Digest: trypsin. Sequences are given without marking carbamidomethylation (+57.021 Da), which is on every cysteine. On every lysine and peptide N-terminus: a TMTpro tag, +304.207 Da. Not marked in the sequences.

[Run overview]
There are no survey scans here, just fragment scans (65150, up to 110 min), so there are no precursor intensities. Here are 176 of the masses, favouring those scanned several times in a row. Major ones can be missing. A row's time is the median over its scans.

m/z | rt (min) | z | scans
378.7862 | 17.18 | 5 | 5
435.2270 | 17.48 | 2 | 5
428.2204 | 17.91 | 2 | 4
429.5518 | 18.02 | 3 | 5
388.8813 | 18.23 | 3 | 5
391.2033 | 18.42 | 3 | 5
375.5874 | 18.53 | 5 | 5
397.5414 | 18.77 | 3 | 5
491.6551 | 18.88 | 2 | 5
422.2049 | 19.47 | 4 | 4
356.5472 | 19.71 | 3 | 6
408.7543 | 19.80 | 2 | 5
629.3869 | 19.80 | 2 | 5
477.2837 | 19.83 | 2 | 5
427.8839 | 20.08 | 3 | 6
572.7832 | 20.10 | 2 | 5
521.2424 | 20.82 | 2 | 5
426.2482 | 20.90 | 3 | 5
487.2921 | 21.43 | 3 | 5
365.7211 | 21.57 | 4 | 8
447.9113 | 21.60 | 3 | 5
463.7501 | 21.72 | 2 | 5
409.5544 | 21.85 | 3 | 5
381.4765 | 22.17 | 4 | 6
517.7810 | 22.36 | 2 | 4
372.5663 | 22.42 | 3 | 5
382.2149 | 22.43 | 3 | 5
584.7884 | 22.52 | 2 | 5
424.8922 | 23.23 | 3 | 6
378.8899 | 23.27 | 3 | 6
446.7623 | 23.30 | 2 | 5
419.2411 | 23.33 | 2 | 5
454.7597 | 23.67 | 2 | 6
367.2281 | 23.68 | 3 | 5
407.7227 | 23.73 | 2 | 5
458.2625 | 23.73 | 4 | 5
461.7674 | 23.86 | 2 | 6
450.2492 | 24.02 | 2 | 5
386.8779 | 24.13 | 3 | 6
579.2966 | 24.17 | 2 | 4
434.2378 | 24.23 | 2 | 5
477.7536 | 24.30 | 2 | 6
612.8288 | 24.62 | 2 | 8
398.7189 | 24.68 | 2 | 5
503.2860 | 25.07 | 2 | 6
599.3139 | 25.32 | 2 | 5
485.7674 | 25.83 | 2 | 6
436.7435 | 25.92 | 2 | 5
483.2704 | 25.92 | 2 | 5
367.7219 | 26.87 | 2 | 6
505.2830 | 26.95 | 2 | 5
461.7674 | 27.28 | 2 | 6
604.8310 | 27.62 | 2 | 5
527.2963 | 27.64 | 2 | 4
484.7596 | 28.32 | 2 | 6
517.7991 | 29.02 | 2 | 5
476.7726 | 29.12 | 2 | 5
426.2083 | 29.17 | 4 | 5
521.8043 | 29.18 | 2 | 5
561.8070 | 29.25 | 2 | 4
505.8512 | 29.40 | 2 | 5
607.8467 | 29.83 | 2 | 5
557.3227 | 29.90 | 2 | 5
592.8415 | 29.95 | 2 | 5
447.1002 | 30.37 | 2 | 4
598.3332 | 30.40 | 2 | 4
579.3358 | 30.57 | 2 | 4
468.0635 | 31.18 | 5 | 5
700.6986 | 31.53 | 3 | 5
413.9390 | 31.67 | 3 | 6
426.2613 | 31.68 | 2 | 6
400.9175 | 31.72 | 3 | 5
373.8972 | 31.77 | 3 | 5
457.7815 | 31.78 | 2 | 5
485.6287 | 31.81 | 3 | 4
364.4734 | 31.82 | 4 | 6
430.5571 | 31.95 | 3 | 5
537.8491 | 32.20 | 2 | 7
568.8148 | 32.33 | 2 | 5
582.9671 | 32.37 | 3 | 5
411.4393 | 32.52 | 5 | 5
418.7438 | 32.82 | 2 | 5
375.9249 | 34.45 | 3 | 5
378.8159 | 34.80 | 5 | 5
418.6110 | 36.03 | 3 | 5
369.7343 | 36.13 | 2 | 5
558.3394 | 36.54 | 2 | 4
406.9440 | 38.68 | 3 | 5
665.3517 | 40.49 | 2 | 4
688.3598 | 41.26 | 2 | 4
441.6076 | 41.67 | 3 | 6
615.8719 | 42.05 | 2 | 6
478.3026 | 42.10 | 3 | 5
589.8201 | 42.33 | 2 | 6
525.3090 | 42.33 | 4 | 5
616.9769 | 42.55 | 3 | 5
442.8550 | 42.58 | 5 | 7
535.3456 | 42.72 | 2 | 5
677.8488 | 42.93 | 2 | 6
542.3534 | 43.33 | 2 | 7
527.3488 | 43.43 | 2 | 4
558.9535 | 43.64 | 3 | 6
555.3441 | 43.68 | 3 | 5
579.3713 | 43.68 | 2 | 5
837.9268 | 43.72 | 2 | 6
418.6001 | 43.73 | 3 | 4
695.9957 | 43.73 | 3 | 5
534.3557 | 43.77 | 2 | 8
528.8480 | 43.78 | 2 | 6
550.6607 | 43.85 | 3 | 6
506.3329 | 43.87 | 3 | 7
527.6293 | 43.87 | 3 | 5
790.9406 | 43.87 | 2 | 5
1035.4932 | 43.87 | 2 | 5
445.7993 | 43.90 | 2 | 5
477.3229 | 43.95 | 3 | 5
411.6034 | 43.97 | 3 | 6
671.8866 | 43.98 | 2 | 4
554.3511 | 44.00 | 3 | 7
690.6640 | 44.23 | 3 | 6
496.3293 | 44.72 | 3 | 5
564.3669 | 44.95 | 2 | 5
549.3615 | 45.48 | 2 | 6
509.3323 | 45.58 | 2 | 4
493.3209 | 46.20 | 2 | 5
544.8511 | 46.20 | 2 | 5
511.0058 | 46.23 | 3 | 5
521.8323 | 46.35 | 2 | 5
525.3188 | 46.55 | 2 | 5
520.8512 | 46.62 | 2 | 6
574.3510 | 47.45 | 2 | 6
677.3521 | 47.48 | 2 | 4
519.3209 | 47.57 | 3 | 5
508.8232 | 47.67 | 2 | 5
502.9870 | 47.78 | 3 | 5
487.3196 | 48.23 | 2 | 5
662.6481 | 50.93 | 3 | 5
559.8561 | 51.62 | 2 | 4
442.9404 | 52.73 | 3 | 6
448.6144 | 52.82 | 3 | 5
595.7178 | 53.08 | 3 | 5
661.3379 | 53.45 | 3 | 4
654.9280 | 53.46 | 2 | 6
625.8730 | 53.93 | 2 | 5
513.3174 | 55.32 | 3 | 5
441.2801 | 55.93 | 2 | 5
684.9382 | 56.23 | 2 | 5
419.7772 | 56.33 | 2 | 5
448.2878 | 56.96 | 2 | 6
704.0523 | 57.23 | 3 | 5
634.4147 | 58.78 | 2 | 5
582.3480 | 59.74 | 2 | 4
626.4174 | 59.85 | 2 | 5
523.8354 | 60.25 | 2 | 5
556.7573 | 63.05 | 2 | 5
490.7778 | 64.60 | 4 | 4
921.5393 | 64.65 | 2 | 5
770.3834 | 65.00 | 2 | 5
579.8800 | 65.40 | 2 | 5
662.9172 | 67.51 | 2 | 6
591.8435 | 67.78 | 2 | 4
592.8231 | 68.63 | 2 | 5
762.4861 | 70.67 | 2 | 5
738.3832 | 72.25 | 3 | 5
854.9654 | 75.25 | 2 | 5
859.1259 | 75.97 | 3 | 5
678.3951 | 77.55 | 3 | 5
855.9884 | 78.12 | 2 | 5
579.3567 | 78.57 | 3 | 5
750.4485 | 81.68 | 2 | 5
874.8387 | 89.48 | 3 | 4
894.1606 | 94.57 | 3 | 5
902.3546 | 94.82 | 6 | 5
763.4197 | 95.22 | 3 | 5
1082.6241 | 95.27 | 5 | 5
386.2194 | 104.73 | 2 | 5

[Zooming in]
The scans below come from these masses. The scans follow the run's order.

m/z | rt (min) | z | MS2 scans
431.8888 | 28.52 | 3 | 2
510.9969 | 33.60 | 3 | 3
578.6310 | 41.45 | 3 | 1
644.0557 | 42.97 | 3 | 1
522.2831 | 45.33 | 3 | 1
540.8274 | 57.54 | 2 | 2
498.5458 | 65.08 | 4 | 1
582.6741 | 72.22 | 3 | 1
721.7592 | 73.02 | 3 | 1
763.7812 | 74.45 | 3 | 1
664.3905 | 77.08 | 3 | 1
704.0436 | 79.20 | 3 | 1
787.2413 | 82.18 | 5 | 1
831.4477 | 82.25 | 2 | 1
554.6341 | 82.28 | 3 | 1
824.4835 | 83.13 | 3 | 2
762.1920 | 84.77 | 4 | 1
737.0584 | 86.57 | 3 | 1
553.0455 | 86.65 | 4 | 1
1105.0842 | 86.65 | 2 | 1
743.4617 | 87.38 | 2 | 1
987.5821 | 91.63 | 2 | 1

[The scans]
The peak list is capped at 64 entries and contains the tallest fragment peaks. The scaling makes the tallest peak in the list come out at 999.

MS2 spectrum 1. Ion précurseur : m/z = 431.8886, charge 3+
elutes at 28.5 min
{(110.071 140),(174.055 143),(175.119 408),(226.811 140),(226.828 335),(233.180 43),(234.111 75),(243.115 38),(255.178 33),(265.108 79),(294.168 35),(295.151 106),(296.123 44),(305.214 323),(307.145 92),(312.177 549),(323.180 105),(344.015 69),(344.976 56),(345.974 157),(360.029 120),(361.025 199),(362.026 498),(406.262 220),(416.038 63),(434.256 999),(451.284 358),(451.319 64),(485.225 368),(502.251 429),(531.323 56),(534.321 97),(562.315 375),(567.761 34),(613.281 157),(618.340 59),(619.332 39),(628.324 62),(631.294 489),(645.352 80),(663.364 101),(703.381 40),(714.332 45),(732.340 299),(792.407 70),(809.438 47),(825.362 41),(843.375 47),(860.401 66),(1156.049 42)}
Fragment assignments: 175.119 (y1 +R); 312.177 (y2 +H); 502.251 (y3 +W(+3.99)); 631.294 (y4 +E); 732.340 (y5 +T); 860.401 (y6 +Q); 434.256 (b1 +E); 562.315 (b2 +Q); 663.364 (b3 +T); 792.407 (b4 +E); 294.168 (y2-H2O); 295.151 (y2-NH3); 485.225 (y3-NH3); 243.115 (y3-NH3²⁺); 613.281 (y4-H2O); 307.145 (y4-H2O²⁺); 714.332 (y5-H2O); 843.375 (y6-NH3); 645.352 (b3-H2O); 406.262 (a1); 534.321 (a2); 110.071 (immonium H); 305.214 (whole tag)
Proposed peptide: EQTEW(+3.99)HR, 0.90

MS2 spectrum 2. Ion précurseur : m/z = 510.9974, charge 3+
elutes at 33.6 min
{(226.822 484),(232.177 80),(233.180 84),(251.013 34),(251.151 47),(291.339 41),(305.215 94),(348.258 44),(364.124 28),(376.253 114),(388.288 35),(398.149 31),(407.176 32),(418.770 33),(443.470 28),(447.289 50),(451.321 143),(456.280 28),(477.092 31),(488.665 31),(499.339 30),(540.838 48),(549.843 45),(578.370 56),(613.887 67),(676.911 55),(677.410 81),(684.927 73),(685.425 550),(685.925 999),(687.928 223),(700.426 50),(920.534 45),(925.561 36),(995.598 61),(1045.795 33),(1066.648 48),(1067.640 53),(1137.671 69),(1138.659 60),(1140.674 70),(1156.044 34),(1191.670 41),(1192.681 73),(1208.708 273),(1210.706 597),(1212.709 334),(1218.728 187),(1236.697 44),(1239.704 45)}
Fragment assignments: 451.321 (y1 +K); 499.339 (y4²⁺ +GGK); 578.370 (y6²⁺ +AS); 376.253 (b1 +A); 447.289 (b2 +A); 540.838 (b6²⁺); 348.258 (a1); 305.215 (whole tag)
Proposed peptide: AASGGKK, 0.85

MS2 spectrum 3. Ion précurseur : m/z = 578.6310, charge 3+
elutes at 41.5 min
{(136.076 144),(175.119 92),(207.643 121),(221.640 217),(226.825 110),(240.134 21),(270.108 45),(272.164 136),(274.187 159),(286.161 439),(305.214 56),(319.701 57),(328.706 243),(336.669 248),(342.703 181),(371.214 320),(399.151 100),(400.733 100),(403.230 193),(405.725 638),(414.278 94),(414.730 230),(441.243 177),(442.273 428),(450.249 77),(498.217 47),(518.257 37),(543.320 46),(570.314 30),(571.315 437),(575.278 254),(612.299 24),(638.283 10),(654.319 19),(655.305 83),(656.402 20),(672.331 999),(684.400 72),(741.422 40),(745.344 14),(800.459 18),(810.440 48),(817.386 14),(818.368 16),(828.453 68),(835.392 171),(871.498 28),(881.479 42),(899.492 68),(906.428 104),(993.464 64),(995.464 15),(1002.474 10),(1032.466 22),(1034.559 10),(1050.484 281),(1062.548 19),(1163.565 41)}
Fragment assignments: 175.119 (y1 +R); 274.187 (y2 +V); 403.230 (y3 +E); 518.257 (y4 +D); 575.278 (y5 +G); 672.331 (y6 +P); 336.669 (y6²⁺); 835.392 (y7 +Y); 906.428 (y8 +A); 993.464 (y9 +S); 1050.484 (y10 +G); 1163.565 (y11 +I); 442.273 (b1 +H); 221.640 (b1²⁺); 571.315 (b2 +E); 286.161 (b2²⁺); 684.400 (b3 +I); 342.703 (b3²⁺); 741.422 (b4 +G); 371.214 (b4²⁺); 828.453 (b5 +S); 414.730 (b5²⁺); 899.492 (b6 +A); 450.249 (b6²⁺); 1062.548 (b7 +Y); 654.319 (y6-H2O); 655.305 (y6-NH3); 817.386 (y7-H2O); 818.368 (y7-NH3); 1032.466 (y10-H2O); 810.440 (b5-H2O); 405.725 (b5-H2O²⁺); 881.479 (b6-H2O); 441.243 (b6-H2O²⁺); 414.278 (a1); 543.320 (a2); 656.402 (a3); 800.459 (a5); 871.498 (a6); 1034.559 (a7); 270.108 (internal PGD); 399.151 (internal PGDE); 498.217 (internal PGDEV); 136.076 (immonium Y); 305.214 (whole tag)
Proposed peptide: HEIGSAYPGDEVR, 0.99

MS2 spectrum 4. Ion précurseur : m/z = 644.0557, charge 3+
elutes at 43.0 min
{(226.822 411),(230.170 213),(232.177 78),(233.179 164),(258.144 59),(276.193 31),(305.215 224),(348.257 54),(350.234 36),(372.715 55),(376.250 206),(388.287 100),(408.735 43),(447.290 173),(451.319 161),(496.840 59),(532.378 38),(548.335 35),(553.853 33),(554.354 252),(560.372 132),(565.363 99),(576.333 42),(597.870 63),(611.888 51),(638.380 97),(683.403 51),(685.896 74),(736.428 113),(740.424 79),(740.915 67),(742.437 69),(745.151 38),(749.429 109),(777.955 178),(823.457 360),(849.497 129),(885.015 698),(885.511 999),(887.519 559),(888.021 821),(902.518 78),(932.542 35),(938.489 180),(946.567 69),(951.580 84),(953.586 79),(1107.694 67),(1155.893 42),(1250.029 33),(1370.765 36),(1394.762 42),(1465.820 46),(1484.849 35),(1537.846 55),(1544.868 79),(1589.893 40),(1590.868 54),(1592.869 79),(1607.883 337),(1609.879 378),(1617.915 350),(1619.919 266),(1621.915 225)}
Fragment assignments: 451.319 (y1 +K); 565.363 (y2 +N); 736.428 (y4 +GN); 823.457 (y5 +S); 938.489 (y6 +D); 685.896 (y7²⁺ +K); 742.437 (y8²⁺ +L); 777.955 (y9²⁺ +A); 376.250 (b1 +A); 447.290 (b2 +A); 560.372 (b3 +L); 496.840 (b4²⁺ +K); 1107.694 (b5 +D); 554.354 (b5²⁺); 597.870 (b6²⁺ +S); 683.403 (b8²⁺ +GN); 740.424 (b9²⁺ +N); 548.335 (y2-NH3); 348.257 (a1); 532.378 (a3); 638.380 (precursor-NH3³⁺); 305.215 (whole tag)
Proposed peptide: AALKDSGNNK, 0.99

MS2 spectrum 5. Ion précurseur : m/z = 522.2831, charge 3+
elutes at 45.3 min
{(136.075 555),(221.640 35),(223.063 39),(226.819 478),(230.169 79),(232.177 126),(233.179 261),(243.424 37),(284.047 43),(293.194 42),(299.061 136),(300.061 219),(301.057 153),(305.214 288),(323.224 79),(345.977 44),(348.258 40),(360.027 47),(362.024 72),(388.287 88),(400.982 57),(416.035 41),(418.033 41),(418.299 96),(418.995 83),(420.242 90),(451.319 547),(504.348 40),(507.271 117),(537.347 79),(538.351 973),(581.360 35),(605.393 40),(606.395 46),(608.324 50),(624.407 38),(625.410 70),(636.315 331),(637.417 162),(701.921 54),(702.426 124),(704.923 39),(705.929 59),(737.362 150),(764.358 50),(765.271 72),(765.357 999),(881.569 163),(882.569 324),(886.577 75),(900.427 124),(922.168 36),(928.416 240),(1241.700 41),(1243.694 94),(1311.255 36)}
Fragment assignments: 451.319 (y1 +K); 538.351 (y2 +S); 637.417 (y3 +V); 420.242 (b1 +D); 507.271 (b2 +S); 636.315 (b3 +Q(+0.98)); 765.357 (b4 +E); 928.416 (b5 +Y); 608.324 (a3); 737.362 (a4); 900.427 (a5); 136.075 (immonium Y); 305.214 (whole tag)
Proposed peptide: DSQ(+0.98)EYVSK, 0.99

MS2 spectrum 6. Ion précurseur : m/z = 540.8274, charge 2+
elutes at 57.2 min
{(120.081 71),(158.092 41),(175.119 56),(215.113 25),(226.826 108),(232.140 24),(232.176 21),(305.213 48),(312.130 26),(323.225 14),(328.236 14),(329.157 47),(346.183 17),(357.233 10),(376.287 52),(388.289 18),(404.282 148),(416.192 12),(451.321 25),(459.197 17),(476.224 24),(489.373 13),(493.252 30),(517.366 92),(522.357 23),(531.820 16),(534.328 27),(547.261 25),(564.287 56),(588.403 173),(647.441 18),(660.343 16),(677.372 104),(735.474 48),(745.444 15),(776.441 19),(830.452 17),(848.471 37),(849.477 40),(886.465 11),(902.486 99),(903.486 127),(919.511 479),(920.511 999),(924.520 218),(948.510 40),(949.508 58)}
Fragment assignments: 175.119 (y1 +R); 232.140 (y2 +G); 346.183 (y3 +N); 493.252 (y4 +F); 564.287 (y5 +A); 677.372 (y6 +I); 404.282 (b1 +V); 517.366 (b2 +I); 588.403 (b3 +A); 735.474 (b4 +F); 158.092 (y1-NH3); 215.113 (y2-NH3); 329.157 (y3-NH3); 476.224 (y4-NH3); 547.261 (y5-NH3); 660.343 (y6-NH3); 376.287 (a1); 489.373 (a2); 531.820 (precursor-H2O²⁺); 120.081 (immonium F); 305.213 (whole tag)
Proposed peptide: VIAFNGR, 0.99

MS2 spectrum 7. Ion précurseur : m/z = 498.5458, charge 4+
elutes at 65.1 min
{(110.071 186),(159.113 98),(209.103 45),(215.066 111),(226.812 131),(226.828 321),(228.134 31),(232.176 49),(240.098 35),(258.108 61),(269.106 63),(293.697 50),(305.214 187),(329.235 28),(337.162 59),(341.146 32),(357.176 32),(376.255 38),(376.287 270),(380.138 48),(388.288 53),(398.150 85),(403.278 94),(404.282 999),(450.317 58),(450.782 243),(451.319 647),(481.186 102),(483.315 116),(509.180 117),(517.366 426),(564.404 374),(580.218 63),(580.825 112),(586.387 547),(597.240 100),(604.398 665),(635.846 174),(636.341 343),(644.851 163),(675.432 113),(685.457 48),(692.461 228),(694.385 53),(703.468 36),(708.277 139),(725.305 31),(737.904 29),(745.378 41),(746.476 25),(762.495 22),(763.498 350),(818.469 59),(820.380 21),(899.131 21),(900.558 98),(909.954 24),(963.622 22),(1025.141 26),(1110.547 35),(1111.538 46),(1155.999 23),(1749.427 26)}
Fragment assignments: 451.319 (y1 +K); 564.404 (y2 +I); 692.461 (y3 +Q); 763.498 (y4 +A); 900.558 (y5 +H); 450.782 (y5²⁺); 580.825 (y7²⁺ +EM); 644.851 (y8²⁺ +Q); 694.385 (y9²⁺ +V); 737.904 (y10²⁺ +S); 404.282 (b1 +V); 517.366 (b2 +I); 604.398 (b3 +S); 703.468 (b4 +V); 675.432 (y3-NH3); 746.476 (y4-NH3); 635.846 (y8-H2O²⁺); 636.341 (y8-NH3²⁺); 586.387 (b3-H2O); 685.457 (b4-H2O); 376.287 (a1); 209.103 (internal HA); 228.134 (internal VQ); 240.098 (internal QE-H2O); 258.108 (internal QE); 269.106 (internal MH); 337.162 (internal HAQ); 357.176 (internal VQE); 380.138 (internal EMH-H2O); 398.150 (internal EMH); 110.071 (immonium H); 305.214 (whole tag)
Proposed peptide: VISVQEMHAQIK, 0.99

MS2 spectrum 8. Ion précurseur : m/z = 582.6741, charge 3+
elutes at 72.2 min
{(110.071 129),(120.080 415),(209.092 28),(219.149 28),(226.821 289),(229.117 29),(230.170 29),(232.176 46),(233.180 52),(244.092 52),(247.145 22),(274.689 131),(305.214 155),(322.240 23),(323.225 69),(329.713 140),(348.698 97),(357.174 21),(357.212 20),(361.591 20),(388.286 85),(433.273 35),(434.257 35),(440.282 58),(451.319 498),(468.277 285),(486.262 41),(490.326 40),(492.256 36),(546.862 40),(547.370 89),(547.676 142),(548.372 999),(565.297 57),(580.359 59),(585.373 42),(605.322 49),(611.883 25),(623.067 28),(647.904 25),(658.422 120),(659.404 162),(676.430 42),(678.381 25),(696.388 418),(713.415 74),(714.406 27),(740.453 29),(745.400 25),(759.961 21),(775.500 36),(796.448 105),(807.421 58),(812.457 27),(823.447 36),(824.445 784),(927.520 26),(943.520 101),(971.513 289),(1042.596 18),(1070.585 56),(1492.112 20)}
Fragment assignments: 451.319 (y1 +K); 548.372 (y2 +P); 274.689 (y2²⁺); 676.430 (y3 +Q); 775.500 (y4 +V); 468.277 (b1 +Y); 696.388 (b3 +ID); 824.445 (b4 +Q); 971.513 (b5 +F); 1070.585 (b6 +V); 658.422 (y3-H2O); 659.404 (y3-NH3); 678.381 (b3-H2O); 807.421 (b4-NH3); 440.282 (a1); 796.448 (a4); 943.520 (a5); 219.149 (internal FV-CO); 229.117 (internal ID); 244.092 (internal DQ); 247.145 (internal FV); 357.174 (internal IDQ); 120.080 (immonium F); 305.214 (whole tag)
Proposed peptide: YIDQFVQPK, 0.99

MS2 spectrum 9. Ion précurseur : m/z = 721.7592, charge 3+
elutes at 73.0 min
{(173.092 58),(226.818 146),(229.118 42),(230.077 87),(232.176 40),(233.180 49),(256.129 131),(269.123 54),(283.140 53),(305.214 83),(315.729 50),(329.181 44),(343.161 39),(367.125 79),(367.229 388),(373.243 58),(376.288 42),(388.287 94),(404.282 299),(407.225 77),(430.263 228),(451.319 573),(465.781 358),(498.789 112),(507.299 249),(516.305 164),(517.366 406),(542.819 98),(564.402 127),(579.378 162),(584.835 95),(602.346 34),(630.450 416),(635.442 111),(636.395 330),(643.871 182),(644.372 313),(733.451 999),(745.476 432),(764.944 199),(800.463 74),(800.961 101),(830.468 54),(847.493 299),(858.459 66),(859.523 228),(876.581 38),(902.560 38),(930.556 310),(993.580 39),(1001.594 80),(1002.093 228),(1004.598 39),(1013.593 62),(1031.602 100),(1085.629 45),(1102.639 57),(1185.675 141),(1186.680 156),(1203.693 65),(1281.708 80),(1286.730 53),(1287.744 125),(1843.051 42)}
Fragment assignments: 451.319 (y1 +K); 579.378 (y2 +Q); 636.395 (y3 +G); 733.451 (y4 +P); 367.229 (y4²⁺); 847.493 (y5 +N); 404.282 (b1 +V); 517.366 (b2 +L); 630.450 (b3 +L); 745.476 (b4 +D); 859.523 (b5 +N); 930.556 (b6 +A); 1031.602 (b7 +T); 1102.639 (b8 +A); 1203.693 (b9 +T); 830.468 (y5-NH3); 1286.730 (y10-H2O); 643.871 (y10-H2O²⁺); 1013.593 (b7-H2O); 1185.675 (b9-H2O); 376.288 (a1); 902.560 (a6); 173.092 (internal AT); 229.118 (internal LD); 230.077 (internal DN); 269.123 (internal NPG); 283.140 (internal PGQ); 329.181 (internal TIN); 343.161 (internal LDN); 305.214 (whole tag); 1186.680 (b9-H2O M+1)
Proposed peptide: VLLDNATATINPGQK, 0.99

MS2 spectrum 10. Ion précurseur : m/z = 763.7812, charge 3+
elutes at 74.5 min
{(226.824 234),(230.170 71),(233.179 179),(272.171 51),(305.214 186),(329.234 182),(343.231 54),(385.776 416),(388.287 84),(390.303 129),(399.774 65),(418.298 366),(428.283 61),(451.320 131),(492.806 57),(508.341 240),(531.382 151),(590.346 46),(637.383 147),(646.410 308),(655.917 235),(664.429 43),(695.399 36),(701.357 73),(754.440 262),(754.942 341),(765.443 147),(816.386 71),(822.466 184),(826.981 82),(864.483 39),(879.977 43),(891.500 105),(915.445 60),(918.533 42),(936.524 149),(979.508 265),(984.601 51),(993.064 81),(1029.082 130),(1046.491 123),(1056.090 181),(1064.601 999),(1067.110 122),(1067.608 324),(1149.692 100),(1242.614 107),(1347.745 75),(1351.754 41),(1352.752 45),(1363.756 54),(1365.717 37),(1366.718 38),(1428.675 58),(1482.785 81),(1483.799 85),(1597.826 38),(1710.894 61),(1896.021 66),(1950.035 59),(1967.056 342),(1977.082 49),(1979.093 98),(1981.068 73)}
Fragment assignments: 451.320 (y1 +K); 508.341 (y2 +G); 637.383 (y3 +E); 765.443 (y4 +Q); 655.917 (y6²⁺ +LK); 822.466 (y9²⁺ +MSD); 879.977 (y10²⁺ +D); 936.524 (y11²⁺ +L); 418.298 (b1 +I); 531.382 (b2 +L); 646.410 (b3 +D); 864.483 (b5 +MS); 979.508 (b6 +D); 826.981 (b9²⁺ +LKQ); 891.500 (b10²⁺ +E); 754.440 (b8-NH3²⁺); 390.303 (a1); 305.214 (whole tag); 754.942 (b8-NH3²⁺ M+1)
Proposed peptide: ILDMSDLKQEGK, 0.99

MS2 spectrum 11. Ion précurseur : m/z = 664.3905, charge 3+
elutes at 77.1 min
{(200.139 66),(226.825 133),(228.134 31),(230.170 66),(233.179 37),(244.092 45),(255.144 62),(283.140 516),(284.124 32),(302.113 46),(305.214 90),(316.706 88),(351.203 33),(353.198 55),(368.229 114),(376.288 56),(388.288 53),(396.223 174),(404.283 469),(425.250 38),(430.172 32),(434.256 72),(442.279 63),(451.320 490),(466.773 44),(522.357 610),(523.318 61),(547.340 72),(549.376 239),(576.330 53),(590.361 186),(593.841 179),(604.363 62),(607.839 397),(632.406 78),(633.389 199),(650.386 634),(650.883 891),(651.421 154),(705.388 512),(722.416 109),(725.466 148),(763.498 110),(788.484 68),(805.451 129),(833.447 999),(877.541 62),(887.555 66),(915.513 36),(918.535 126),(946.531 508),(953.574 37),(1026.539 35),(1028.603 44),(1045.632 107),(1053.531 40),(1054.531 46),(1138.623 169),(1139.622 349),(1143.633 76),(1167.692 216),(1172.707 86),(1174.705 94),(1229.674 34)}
Fragment assignments: 451.320 (y1 +K); 522.357 (y2 +A); 763.498 (y4 +IQ); 877.541 (y5 +N); 1045.632 (y7 +PA); 523.318 (y7²⁺); 404.283 (b1 +V); 590.361 (b2 +W); 705.388 (b3 +D); 833.447 (b4 +Q); 946.531 (b5 +I); 632.406 (y3-H2O); 633.389 (y3-NH3); 1028.603 (y7-NH3); 376.288 (a1); 805.451 (a4); 918.535 (a5); 200.139 (internal NI-CO); 228.134 (internal NI); 244.092 (internal DQ); 283.140 (internal PAN); 302.113 (internal WD); 396.223 (internal IPAN); 430.172 (internal WDQ); 305.214 (whole tag)
Proposed peptide: VWDQIPANIQAK, 0.99
Likely also present: AIDALVPIGR [z=2] - 442.279 (y4); 604.363 (b3); 725.466 (y7); 788.484 (b5); 887.555 (b6); 953.574 (y9)

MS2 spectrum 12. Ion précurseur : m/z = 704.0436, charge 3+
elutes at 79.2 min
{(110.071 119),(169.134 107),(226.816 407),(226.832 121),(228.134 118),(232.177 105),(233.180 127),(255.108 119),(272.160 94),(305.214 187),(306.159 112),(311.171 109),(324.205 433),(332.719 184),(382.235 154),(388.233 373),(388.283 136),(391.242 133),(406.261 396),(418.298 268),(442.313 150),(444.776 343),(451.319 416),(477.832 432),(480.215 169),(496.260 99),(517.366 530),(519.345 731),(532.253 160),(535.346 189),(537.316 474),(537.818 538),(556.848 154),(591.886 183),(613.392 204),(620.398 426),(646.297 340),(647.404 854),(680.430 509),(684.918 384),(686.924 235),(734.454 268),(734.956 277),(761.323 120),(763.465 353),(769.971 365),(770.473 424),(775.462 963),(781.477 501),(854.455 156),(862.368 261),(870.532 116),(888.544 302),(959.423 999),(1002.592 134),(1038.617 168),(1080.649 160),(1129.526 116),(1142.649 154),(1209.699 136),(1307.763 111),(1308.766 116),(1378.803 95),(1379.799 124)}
Fragment assignments: 306.159 (y2 +MR); 532.253 (y4 +PE); 646.297 (y5 +N); 761.323 (y6 +D); 862.368 (y7 +T); 959.423 (y8 +P); 480.215 (y8²⁺); 1129.526 (y10 +GL); 418.298 (b1 +L); 517.366 (b2 +V); 680.430 (b3 +Y); 781.477 (b4 +T); 1038.617 (b7 +VTG); 763.465 (b4-H2O); 272.160 (internal TGL); 305.214 (whole tag)
Proposed peptide: LVYTVTGLPTDNPEMR, 0.99
Likely also present: TLQQLNASIAVEGLDAKK [z=4] - 451.319 (y1); 519.345 (b2); 647.404 (b3); 775.462 (b4); 888.544 (b5); 1002.592 (b6)

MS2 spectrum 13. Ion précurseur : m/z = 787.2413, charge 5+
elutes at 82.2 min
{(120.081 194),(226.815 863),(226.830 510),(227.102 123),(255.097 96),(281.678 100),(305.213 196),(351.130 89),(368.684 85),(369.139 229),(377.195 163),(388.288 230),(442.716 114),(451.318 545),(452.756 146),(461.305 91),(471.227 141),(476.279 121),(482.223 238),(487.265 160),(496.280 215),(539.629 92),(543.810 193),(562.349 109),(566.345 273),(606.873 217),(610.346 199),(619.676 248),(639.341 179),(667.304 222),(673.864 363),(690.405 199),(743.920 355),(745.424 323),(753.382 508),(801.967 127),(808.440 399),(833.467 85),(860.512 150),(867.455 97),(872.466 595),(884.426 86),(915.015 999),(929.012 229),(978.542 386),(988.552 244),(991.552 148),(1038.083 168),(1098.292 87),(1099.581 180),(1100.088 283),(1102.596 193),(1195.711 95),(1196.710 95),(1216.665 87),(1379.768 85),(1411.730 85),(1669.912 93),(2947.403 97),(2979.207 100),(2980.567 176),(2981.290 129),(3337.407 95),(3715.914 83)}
Fragment assignments: 451.318 (y1 +K); 566.345 (y2 +D); 606.873 (y5²⁺ +DKV); 745.424 (y7²⁺ +NY); 801.967 (y8²⁺ +I); 915.015 (y10²⁺ +PE); 610.346 (y10³⁺); 988.552 (y11²⁺ +F); 1038.083 (y12²⁺ +V); 1098.292 (y20³⁺); 476.279 (b2 +GN); 639.341 (b3 +Y); 753.382 (b4 +N); 884.426 (b5 +M); 743.920 (b8²⁺ +GLK); 808.440 (b9²⁺ +E); 872.466 (b10²⁺ +Q); 929.012 (b11²⁺ +I); 978.542 (b12²⁺ +V); 1195.711 (y5-NH3); 227.102 (internal PE); 562.349 (internal KE); 690.405 (internal KEQ); 120.081 (immonium F); 305.213 (whole tag); 1196.710 (y5-NH3 M+1)
Proposed peptide: GNYNMGLKEQIVFPEINYDKVDK at M+1, 0.99

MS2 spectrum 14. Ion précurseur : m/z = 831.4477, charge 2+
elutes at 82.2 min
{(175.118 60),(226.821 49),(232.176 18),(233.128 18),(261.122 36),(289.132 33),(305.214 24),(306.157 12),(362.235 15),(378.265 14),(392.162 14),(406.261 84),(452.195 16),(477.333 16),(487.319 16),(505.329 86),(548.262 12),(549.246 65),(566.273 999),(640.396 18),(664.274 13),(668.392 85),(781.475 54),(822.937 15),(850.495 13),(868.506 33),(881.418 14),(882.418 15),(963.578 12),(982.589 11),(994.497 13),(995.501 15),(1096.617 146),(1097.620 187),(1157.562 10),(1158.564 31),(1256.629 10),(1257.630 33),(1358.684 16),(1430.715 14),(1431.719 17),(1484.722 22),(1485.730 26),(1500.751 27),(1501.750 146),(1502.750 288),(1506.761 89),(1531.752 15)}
Fragment assignments: 175.118 (y1 +R); 306.157 (y2 +M); 566.273 (y4 +PY); 881.418 (y7 +SLD); 994.497 (y8 +L); 1157.562 (y9 +Y); 1256.629 (y10 +V); 406.261 (b1 +T); 505.329 (b2 +V); 668.392 (b3 +Y); 781.475 (b4 +L); 868.506 (b5 +S); 1096.617 (b7 +LD); 289.132 (y2-NH3); 452.195 (y3-NH3); 548.262 (y4-H2O); 549.246 (y4-NH3); 664.274 (y5-NH3); 487.319 (b2-H2O); 850.495 (b5-H2O); 963.578 (b6-H2O); 378.265 (a1); 477.333 (a2); 640.396 (a3); 822.937 (precursor-NH3²⁺); 233.128 (internal PY-CO); 261.122 (internal PY); 392.162 (internal PYM); 305.214 (whole tag); 882.418 (y7 M+1); 995.501 (y8 M+1); 1097.620 (b7 M+1)
Proposed peptide: TVYLSLDPYMR, 0.99

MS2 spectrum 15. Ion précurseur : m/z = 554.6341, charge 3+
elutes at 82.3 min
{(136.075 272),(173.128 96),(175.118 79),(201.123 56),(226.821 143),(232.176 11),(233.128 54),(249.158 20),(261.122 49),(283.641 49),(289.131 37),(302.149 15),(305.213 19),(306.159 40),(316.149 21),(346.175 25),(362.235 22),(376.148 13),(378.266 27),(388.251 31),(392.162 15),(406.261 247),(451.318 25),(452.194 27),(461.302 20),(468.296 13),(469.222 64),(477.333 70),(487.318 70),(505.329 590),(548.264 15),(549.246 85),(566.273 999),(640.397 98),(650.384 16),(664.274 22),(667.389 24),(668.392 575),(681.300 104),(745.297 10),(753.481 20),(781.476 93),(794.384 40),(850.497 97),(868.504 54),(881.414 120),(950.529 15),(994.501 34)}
Same neutral mass as scan 14, in a different charge state and at about the same time. The peaks in common include that scan's b3, b4, b5, y1, y2, y4, y7 and y8.
Fragment assignments: 175.118 (y1 +R); 306.159 (y2 +M); 469.222 (y3 +Y); 566.273 (y4 +P); 283.641 (y4²⁺); 681.300 (y5 +D); 794.384 (y6 +L); 881.414 (y7 +S); 994.501 (y8 +L); 406.261 (b1 +T); 505.329 (b2 +V); 668.392 (b3 +Y); 781.476 (b4 +L); 868.504 (b5 +S); 289.131 (y2-NH3); 452.194 (y3-NH3); 548.264 (y4-H2O); 549.246 (y4-NH3); 664.274 (y5-NH3); 487.318 (b2-H2O); 650.384 (b3-H2O); 850.497 (b5-H2O); 378.266 (a1); 477.333 (a2); 640.397 (a3); 753.481 (a4); 173.128 (internal LS-CO); 201.123 (internal LS); 233.128 (internal PY-CO); 261.122 (internal PY); 316.149 (internal SLD); 376.148 (internal DPY); 392.162 (internal PYM); 136.075 (immonium Y); 305.213 (whole tag)
Proposed peptide: TVYLSLDPYMR, 0.99

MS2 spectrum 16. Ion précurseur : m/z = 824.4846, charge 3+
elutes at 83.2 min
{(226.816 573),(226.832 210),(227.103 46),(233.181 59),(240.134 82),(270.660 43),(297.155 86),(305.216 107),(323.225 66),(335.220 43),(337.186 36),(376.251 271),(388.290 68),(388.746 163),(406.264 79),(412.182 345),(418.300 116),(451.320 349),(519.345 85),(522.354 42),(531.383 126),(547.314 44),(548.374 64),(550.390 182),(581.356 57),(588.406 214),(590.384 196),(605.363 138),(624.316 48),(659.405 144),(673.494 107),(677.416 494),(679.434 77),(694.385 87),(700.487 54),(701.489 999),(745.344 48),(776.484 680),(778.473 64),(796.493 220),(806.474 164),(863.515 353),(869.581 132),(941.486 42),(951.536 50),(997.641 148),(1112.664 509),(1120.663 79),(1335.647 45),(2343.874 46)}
Fragment assignments: 451.320 (y1 +K); 550.390 (y2 +V); 679.434 (y3 +E); 776.484 (y4 +P); 388.746 (y4²⁺); 863.515 (y5 +S); 1120.663 (y8 +GSL); 418.300 (b1 +L); 531.383 (b2 +L); 588.406 (b3 +G); 701.489 (b4 +L); 869.581 (b6 +PA); 997.641 (b7 +Q); 1112.664 (b8 +D); 673.494 (a4); 227.103 (internal PE); 240.134 (internal PAA); 297.155 (internal PAQ); 412.182 (internal PAQD); 305.216 (whole tag)
Proposed peptide: LLGLPAQDPAAGSLSPEVK, 0.99

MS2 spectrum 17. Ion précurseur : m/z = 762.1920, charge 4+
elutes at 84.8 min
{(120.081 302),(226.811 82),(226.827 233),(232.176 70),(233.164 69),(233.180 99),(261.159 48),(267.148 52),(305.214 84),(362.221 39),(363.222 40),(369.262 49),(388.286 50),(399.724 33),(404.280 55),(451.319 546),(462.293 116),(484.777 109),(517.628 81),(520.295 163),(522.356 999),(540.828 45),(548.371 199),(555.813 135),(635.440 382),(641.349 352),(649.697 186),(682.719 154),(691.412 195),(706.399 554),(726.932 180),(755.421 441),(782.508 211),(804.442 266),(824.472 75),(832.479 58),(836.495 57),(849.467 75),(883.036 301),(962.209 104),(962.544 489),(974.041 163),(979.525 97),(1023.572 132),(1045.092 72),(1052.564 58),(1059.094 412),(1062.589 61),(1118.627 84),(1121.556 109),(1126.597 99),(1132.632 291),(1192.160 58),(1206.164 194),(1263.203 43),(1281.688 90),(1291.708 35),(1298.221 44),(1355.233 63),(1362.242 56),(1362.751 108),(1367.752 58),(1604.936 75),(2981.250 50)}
Fragment assignments: 451.319 (y1 +K); 522.356 (y2 +A); 635.440 (y3 +I); 782.508 (y4 +F); 883.036 (y13²⁺); 369.262 (b1²⁺ +K); 462.293 (b3²⁺ +AD); 1281.688 (b6 +END); 641.349 (b6²⁺); 517.628 (b8³⁺ +IR); 832.479 (b9²⁺ +L); 974.041 (b12²⁺ +PGE); 649.697 (b12³⁺); 1023.572 (b13²⁺ +V); 682.719 (b13³⁺); 1059.094 (b14²⁺ +A); 706.399 (b14³⁺); 1132.632 (b15²⁺ +F); 755.421 (b15³⁺); 1206.164 (b16²⁺ +F); 804.442 (b16³⁺); 1298.221 (b18²⁺ +IA); 233.164 (internal FI-CO); 261.159 (internal FI); 120.081 (immonium F); 305.214 (whole tag)
Proposed peptide: KADENDIRLPGEVAFFIAK, 0.99

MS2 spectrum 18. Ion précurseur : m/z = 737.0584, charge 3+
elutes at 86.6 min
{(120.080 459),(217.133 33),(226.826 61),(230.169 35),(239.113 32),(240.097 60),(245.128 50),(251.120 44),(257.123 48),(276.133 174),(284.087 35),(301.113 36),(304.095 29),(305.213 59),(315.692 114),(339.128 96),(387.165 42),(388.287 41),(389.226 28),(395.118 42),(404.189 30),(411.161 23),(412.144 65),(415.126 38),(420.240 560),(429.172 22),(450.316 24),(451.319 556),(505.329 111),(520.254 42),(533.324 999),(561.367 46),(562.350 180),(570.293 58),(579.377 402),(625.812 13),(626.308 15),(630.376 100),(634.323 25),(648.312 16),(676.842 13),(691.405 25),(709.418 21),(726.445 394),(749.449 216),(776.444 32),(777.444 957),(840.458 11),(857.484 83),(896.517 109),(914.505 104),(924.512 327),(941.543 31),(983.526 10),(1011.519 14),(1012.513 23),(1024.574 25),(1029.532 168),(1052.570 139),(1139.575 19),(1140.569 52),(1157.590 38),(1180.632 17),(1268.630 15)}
Fragment assignments: 451.319 (y1 +K); 579.377 (y2 +Q); 726.445 (y3 +F); 857.484 (y4 +M); 914.505 (y5 +G); 1029.532 (y6 +N(+0.98)); 1157.590 (y7 +Q); 420.240 (b1 +D); 533.324 (b2 +I); 630.376 (b3 +P); 777.444 (b4 +F); 924.512 (b5 +F); 1052.570 (b6 +Q); 1180.632 (b7 +Q); 561.367 (y2-H2O); 562.350 (y2-NH3); 709.418 (y3-NH3); 840.458 (y4-NH3); 1012.513 (y6-NH3); 1140.569 (y7-NH3); 1268.630 (y8-NH3); 505.329 (a2); 749.449 (a4); 896.517 (a5); 1024.574 (a6); 217.133 (internal PF-CO); 245.128 (internal PF); 257.123 (internal QQ); 276.133 (internal FQ); 301.113 (internal QN(+0.98)G); 304.095 (internal N(+0.98)GM); 404.189 (internal FQQ); 429.172 (internal QQN(+0.98)G); 520.254 (internal PFFQ); 648.312 (internal PFFQQ); 120.080 (immonium F); 305.213 (whole tag)
Proposed peptide: DIPFFQQN(+0.98)GMFQK, 0.99

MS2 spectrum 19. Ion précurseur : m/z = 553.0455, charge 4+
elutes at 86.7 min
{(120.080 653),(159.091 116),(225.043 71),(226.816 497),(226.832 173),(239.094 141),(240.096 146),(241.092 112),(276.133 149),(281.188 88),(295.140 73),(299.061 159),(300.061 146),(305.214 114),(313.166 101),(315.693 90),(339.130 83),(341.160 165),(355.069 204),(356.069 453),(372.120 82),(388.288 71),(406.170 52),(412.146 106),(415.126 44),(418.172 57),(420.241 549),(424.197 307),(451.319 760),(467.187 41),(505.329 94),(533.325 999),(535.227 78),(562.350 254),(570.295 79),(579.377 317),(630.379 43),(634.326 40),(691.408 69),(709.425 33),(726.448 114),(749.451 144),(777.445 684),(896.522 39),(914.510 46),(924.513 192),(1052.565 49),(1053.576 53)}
Same neutral mass as scan 18, at another charge and at about the same time. Recurring here: scan 18's b3, b4, b5, b6, y1, y2, y3 and y5.
Fragment assignments: 451.319 (y1 +K); 579.377 (y2 +Q); 726.448 (y3 +F); 914.510 (y5 +GM); 420.241 (b1 +D); 533.325 (b2 +I); 630.379 (b3 +P); 777.445 (b4 +F); 924.513 (b5 +F); 1052.565 (b6 +Q); 562.350 (y2-NH3); 709.425 (y3-NH3); 505.329 (a2); 749.451 (a4); 896.522 (a5); 276.133 (internal FQ); 120.080 (immonium F); 305.214 (whole tag); 1053.576 (b6 M+1)
Proposed peptide: DIPFFQQN(+0.98)GMFQK, 0.85

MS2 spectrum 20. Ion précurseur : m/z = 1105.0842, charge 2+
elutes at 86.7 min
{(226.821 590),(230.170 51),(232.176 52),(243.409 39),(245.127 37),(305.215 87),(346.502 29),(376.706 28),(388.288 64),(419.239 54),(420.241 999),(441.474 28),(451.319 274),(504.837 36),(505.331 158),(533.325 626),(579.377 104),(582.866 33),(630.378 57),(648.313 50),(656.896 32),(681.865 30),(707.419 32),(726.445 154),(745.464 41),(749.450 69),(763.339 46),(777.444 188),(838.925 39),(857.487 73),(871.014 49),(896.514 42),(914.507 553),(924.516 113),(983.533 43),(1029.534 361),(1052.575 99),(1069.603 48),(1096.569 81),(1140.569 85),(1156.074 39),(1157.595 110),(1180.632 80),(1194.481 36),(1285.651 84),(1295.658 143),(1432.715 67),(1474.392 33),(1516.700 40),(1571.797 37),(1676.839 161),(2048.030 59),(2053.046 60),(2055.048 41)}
Same neutral mass as scan 18, in a different charge state and at about the same time. Shared peaks include that scan's b7, y1, y2, y3, y4, y5, y6 and y7.
Fragment assignments: 451.319 (y1 +K); 579.377 (y2 +Q); 726.445 (y3 +F); 857.487 (y4 +M); 914.507 (y5 +G); 1029.534 (y6 +N(+0.98)); 1157.595 (y7 +Q); 1285.651 (y8 +Q); 1432.715 (y9 +F); 1676.839 (y11 +PF); 838.925 (y11²⁺); 420.241 (b1 +D); 533.325 (b2 +I); 630.378 (b3 +P); 777.444 (b4 +F); 924.516 (b5 +F); 1052.575 (b6 +Q); 1180.632 (b7 +Q); 1295.658 (b8 +N(+0.98)); 1140.569 (y7-NH3); 505.331 (a2); 749.450 (a4); 896.514 (a5); 1096.569 (precursor-NH3²⁺); 245.127 (internal PF); 648.313 (internal PFFQQ); 763.339 (internal PFFQQN(+0.98)); 305.215 (whole tag)
Proposed peptide: DIPFFQQN(+0.98)GMFQK, 0.99

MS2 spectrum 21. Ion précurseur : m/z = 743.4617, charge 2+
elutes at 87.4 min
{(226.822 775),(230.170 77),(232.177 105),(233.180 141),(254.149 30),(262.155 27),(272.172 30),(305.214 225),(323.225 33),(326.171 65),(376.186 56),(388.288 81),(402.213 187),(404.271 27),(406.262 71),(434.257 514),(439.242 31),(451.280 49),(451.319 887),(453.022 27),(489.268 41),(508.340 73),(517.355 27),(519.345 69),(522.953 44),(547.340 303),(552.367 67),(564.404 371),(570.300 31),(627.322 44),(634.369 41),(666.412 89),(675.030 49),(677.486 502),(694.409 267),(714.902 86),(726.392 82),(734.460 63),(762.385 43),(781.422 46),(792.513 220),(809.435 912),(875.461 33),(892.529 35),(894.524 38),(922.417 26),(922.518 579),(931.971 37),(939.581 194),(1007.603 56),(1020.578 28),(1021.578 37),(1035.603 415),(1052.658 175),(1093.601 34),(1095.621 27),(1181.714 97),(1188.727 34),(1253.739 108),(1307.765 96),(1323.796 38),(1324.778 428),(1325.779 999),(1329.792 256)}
Fragment assignments: 451.319 (y1 +K); 564.404 (y2 +I); 677.486 (y3 +L); 792.513 (y4 +D); 939.581 (y5 +F); 1052.658 (y6 +L); 434.257 (b1 +E); 547.340 (b2 +L); 694.409 (b3 +F); 809.435 (b4 +D); 922.518 (b5 +L); 1035.603 (b6 +I); 406.262 (a1); 519.345 (a2); 666.412 (a3); 894.524 (a5); 1007.603 (a6); 734.460 (precursor-H2O²⁺); 376.186 (internal LFD); 489.268 (internal LFDL); 305.214 (whole tag)
Proposed peptide: ELFDLIK, 0.99

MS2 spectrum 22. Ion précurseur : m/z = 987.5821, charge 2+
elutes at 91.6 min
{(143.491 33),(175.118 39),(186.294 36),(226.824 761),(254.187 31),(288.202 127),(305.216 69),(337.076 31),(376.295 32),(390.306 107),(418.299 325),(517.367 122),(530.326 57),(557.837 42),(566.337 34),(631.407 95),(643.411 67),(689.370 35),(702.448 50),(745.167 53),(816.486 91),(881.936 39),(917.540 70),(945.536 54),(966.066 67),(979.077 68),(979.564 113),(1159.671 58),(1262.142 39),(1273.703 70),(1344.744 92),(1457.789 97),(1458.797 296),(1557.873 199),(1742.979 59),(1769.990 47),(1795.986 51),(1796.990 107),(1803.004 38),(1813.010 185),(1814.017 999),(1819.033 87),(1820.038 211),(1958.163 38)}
Fragment assignments: 175.118 (y1 +R); 288.202 (y2 +L); 530.326 (y4 +LE); 643.411 (y5 +L); 1457.789 (y13); 418.299 (b1 +L); 517.367 (b2 +V); 631.407 (b3 +N); 702.448 (b4 +A); 816.486 (b5 +N); 917.540 (b6 +T); 390.306 (a1)
Proposed peptide: LVNANTITAELLELR, 0.99

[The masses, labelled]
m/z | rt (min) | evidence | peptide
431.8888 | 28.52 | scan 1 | EQTEW(+3.99)HR
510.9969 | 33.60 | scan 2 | AASGGKK
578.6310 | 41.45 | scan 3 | HEIGSAYPGDEVR
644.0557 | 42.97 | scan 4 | AALKDSGNNK
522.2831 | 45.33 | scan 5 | DSQ(+0.98)EYVSK
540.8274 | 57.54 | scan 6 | VIAFNGR
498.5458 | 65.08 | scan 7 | VISVQEMHAQIK
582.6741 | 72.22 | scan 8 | YIDQFVQPK
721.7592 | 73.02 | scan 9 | VLLDNATATINPGQK
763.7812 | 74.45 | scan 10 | ILDMSDLKQEGK
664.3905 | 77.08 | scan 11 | VWDQIPANIQAK
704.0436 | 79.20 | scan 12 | LVYTVTGLPTDNPEMR
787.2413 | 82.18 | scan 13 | GNYNMGLKEQIVFPEINYDKVDK at M+1
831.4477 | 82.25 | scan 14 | TVYLSLDPYMR
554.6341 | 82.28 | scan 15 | TVYLSLDPYMR
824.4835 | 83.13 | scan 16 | LLGLPAQDPAAGSLSPEVK
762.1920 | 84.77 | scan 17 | KADENDIRLPGEVAFFIAK
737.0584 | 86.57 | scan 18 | DIPFFQQN(+0.98)GMFQK
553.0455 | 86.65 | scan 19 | DIPFFQQN(+0.98)GMFQK
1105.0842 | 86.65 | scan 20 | DIPFFQQN(+0.98)GMFQK
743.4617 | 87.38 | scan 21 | ELFDLIK
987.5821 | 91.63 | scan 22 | LVNANTITAELLELR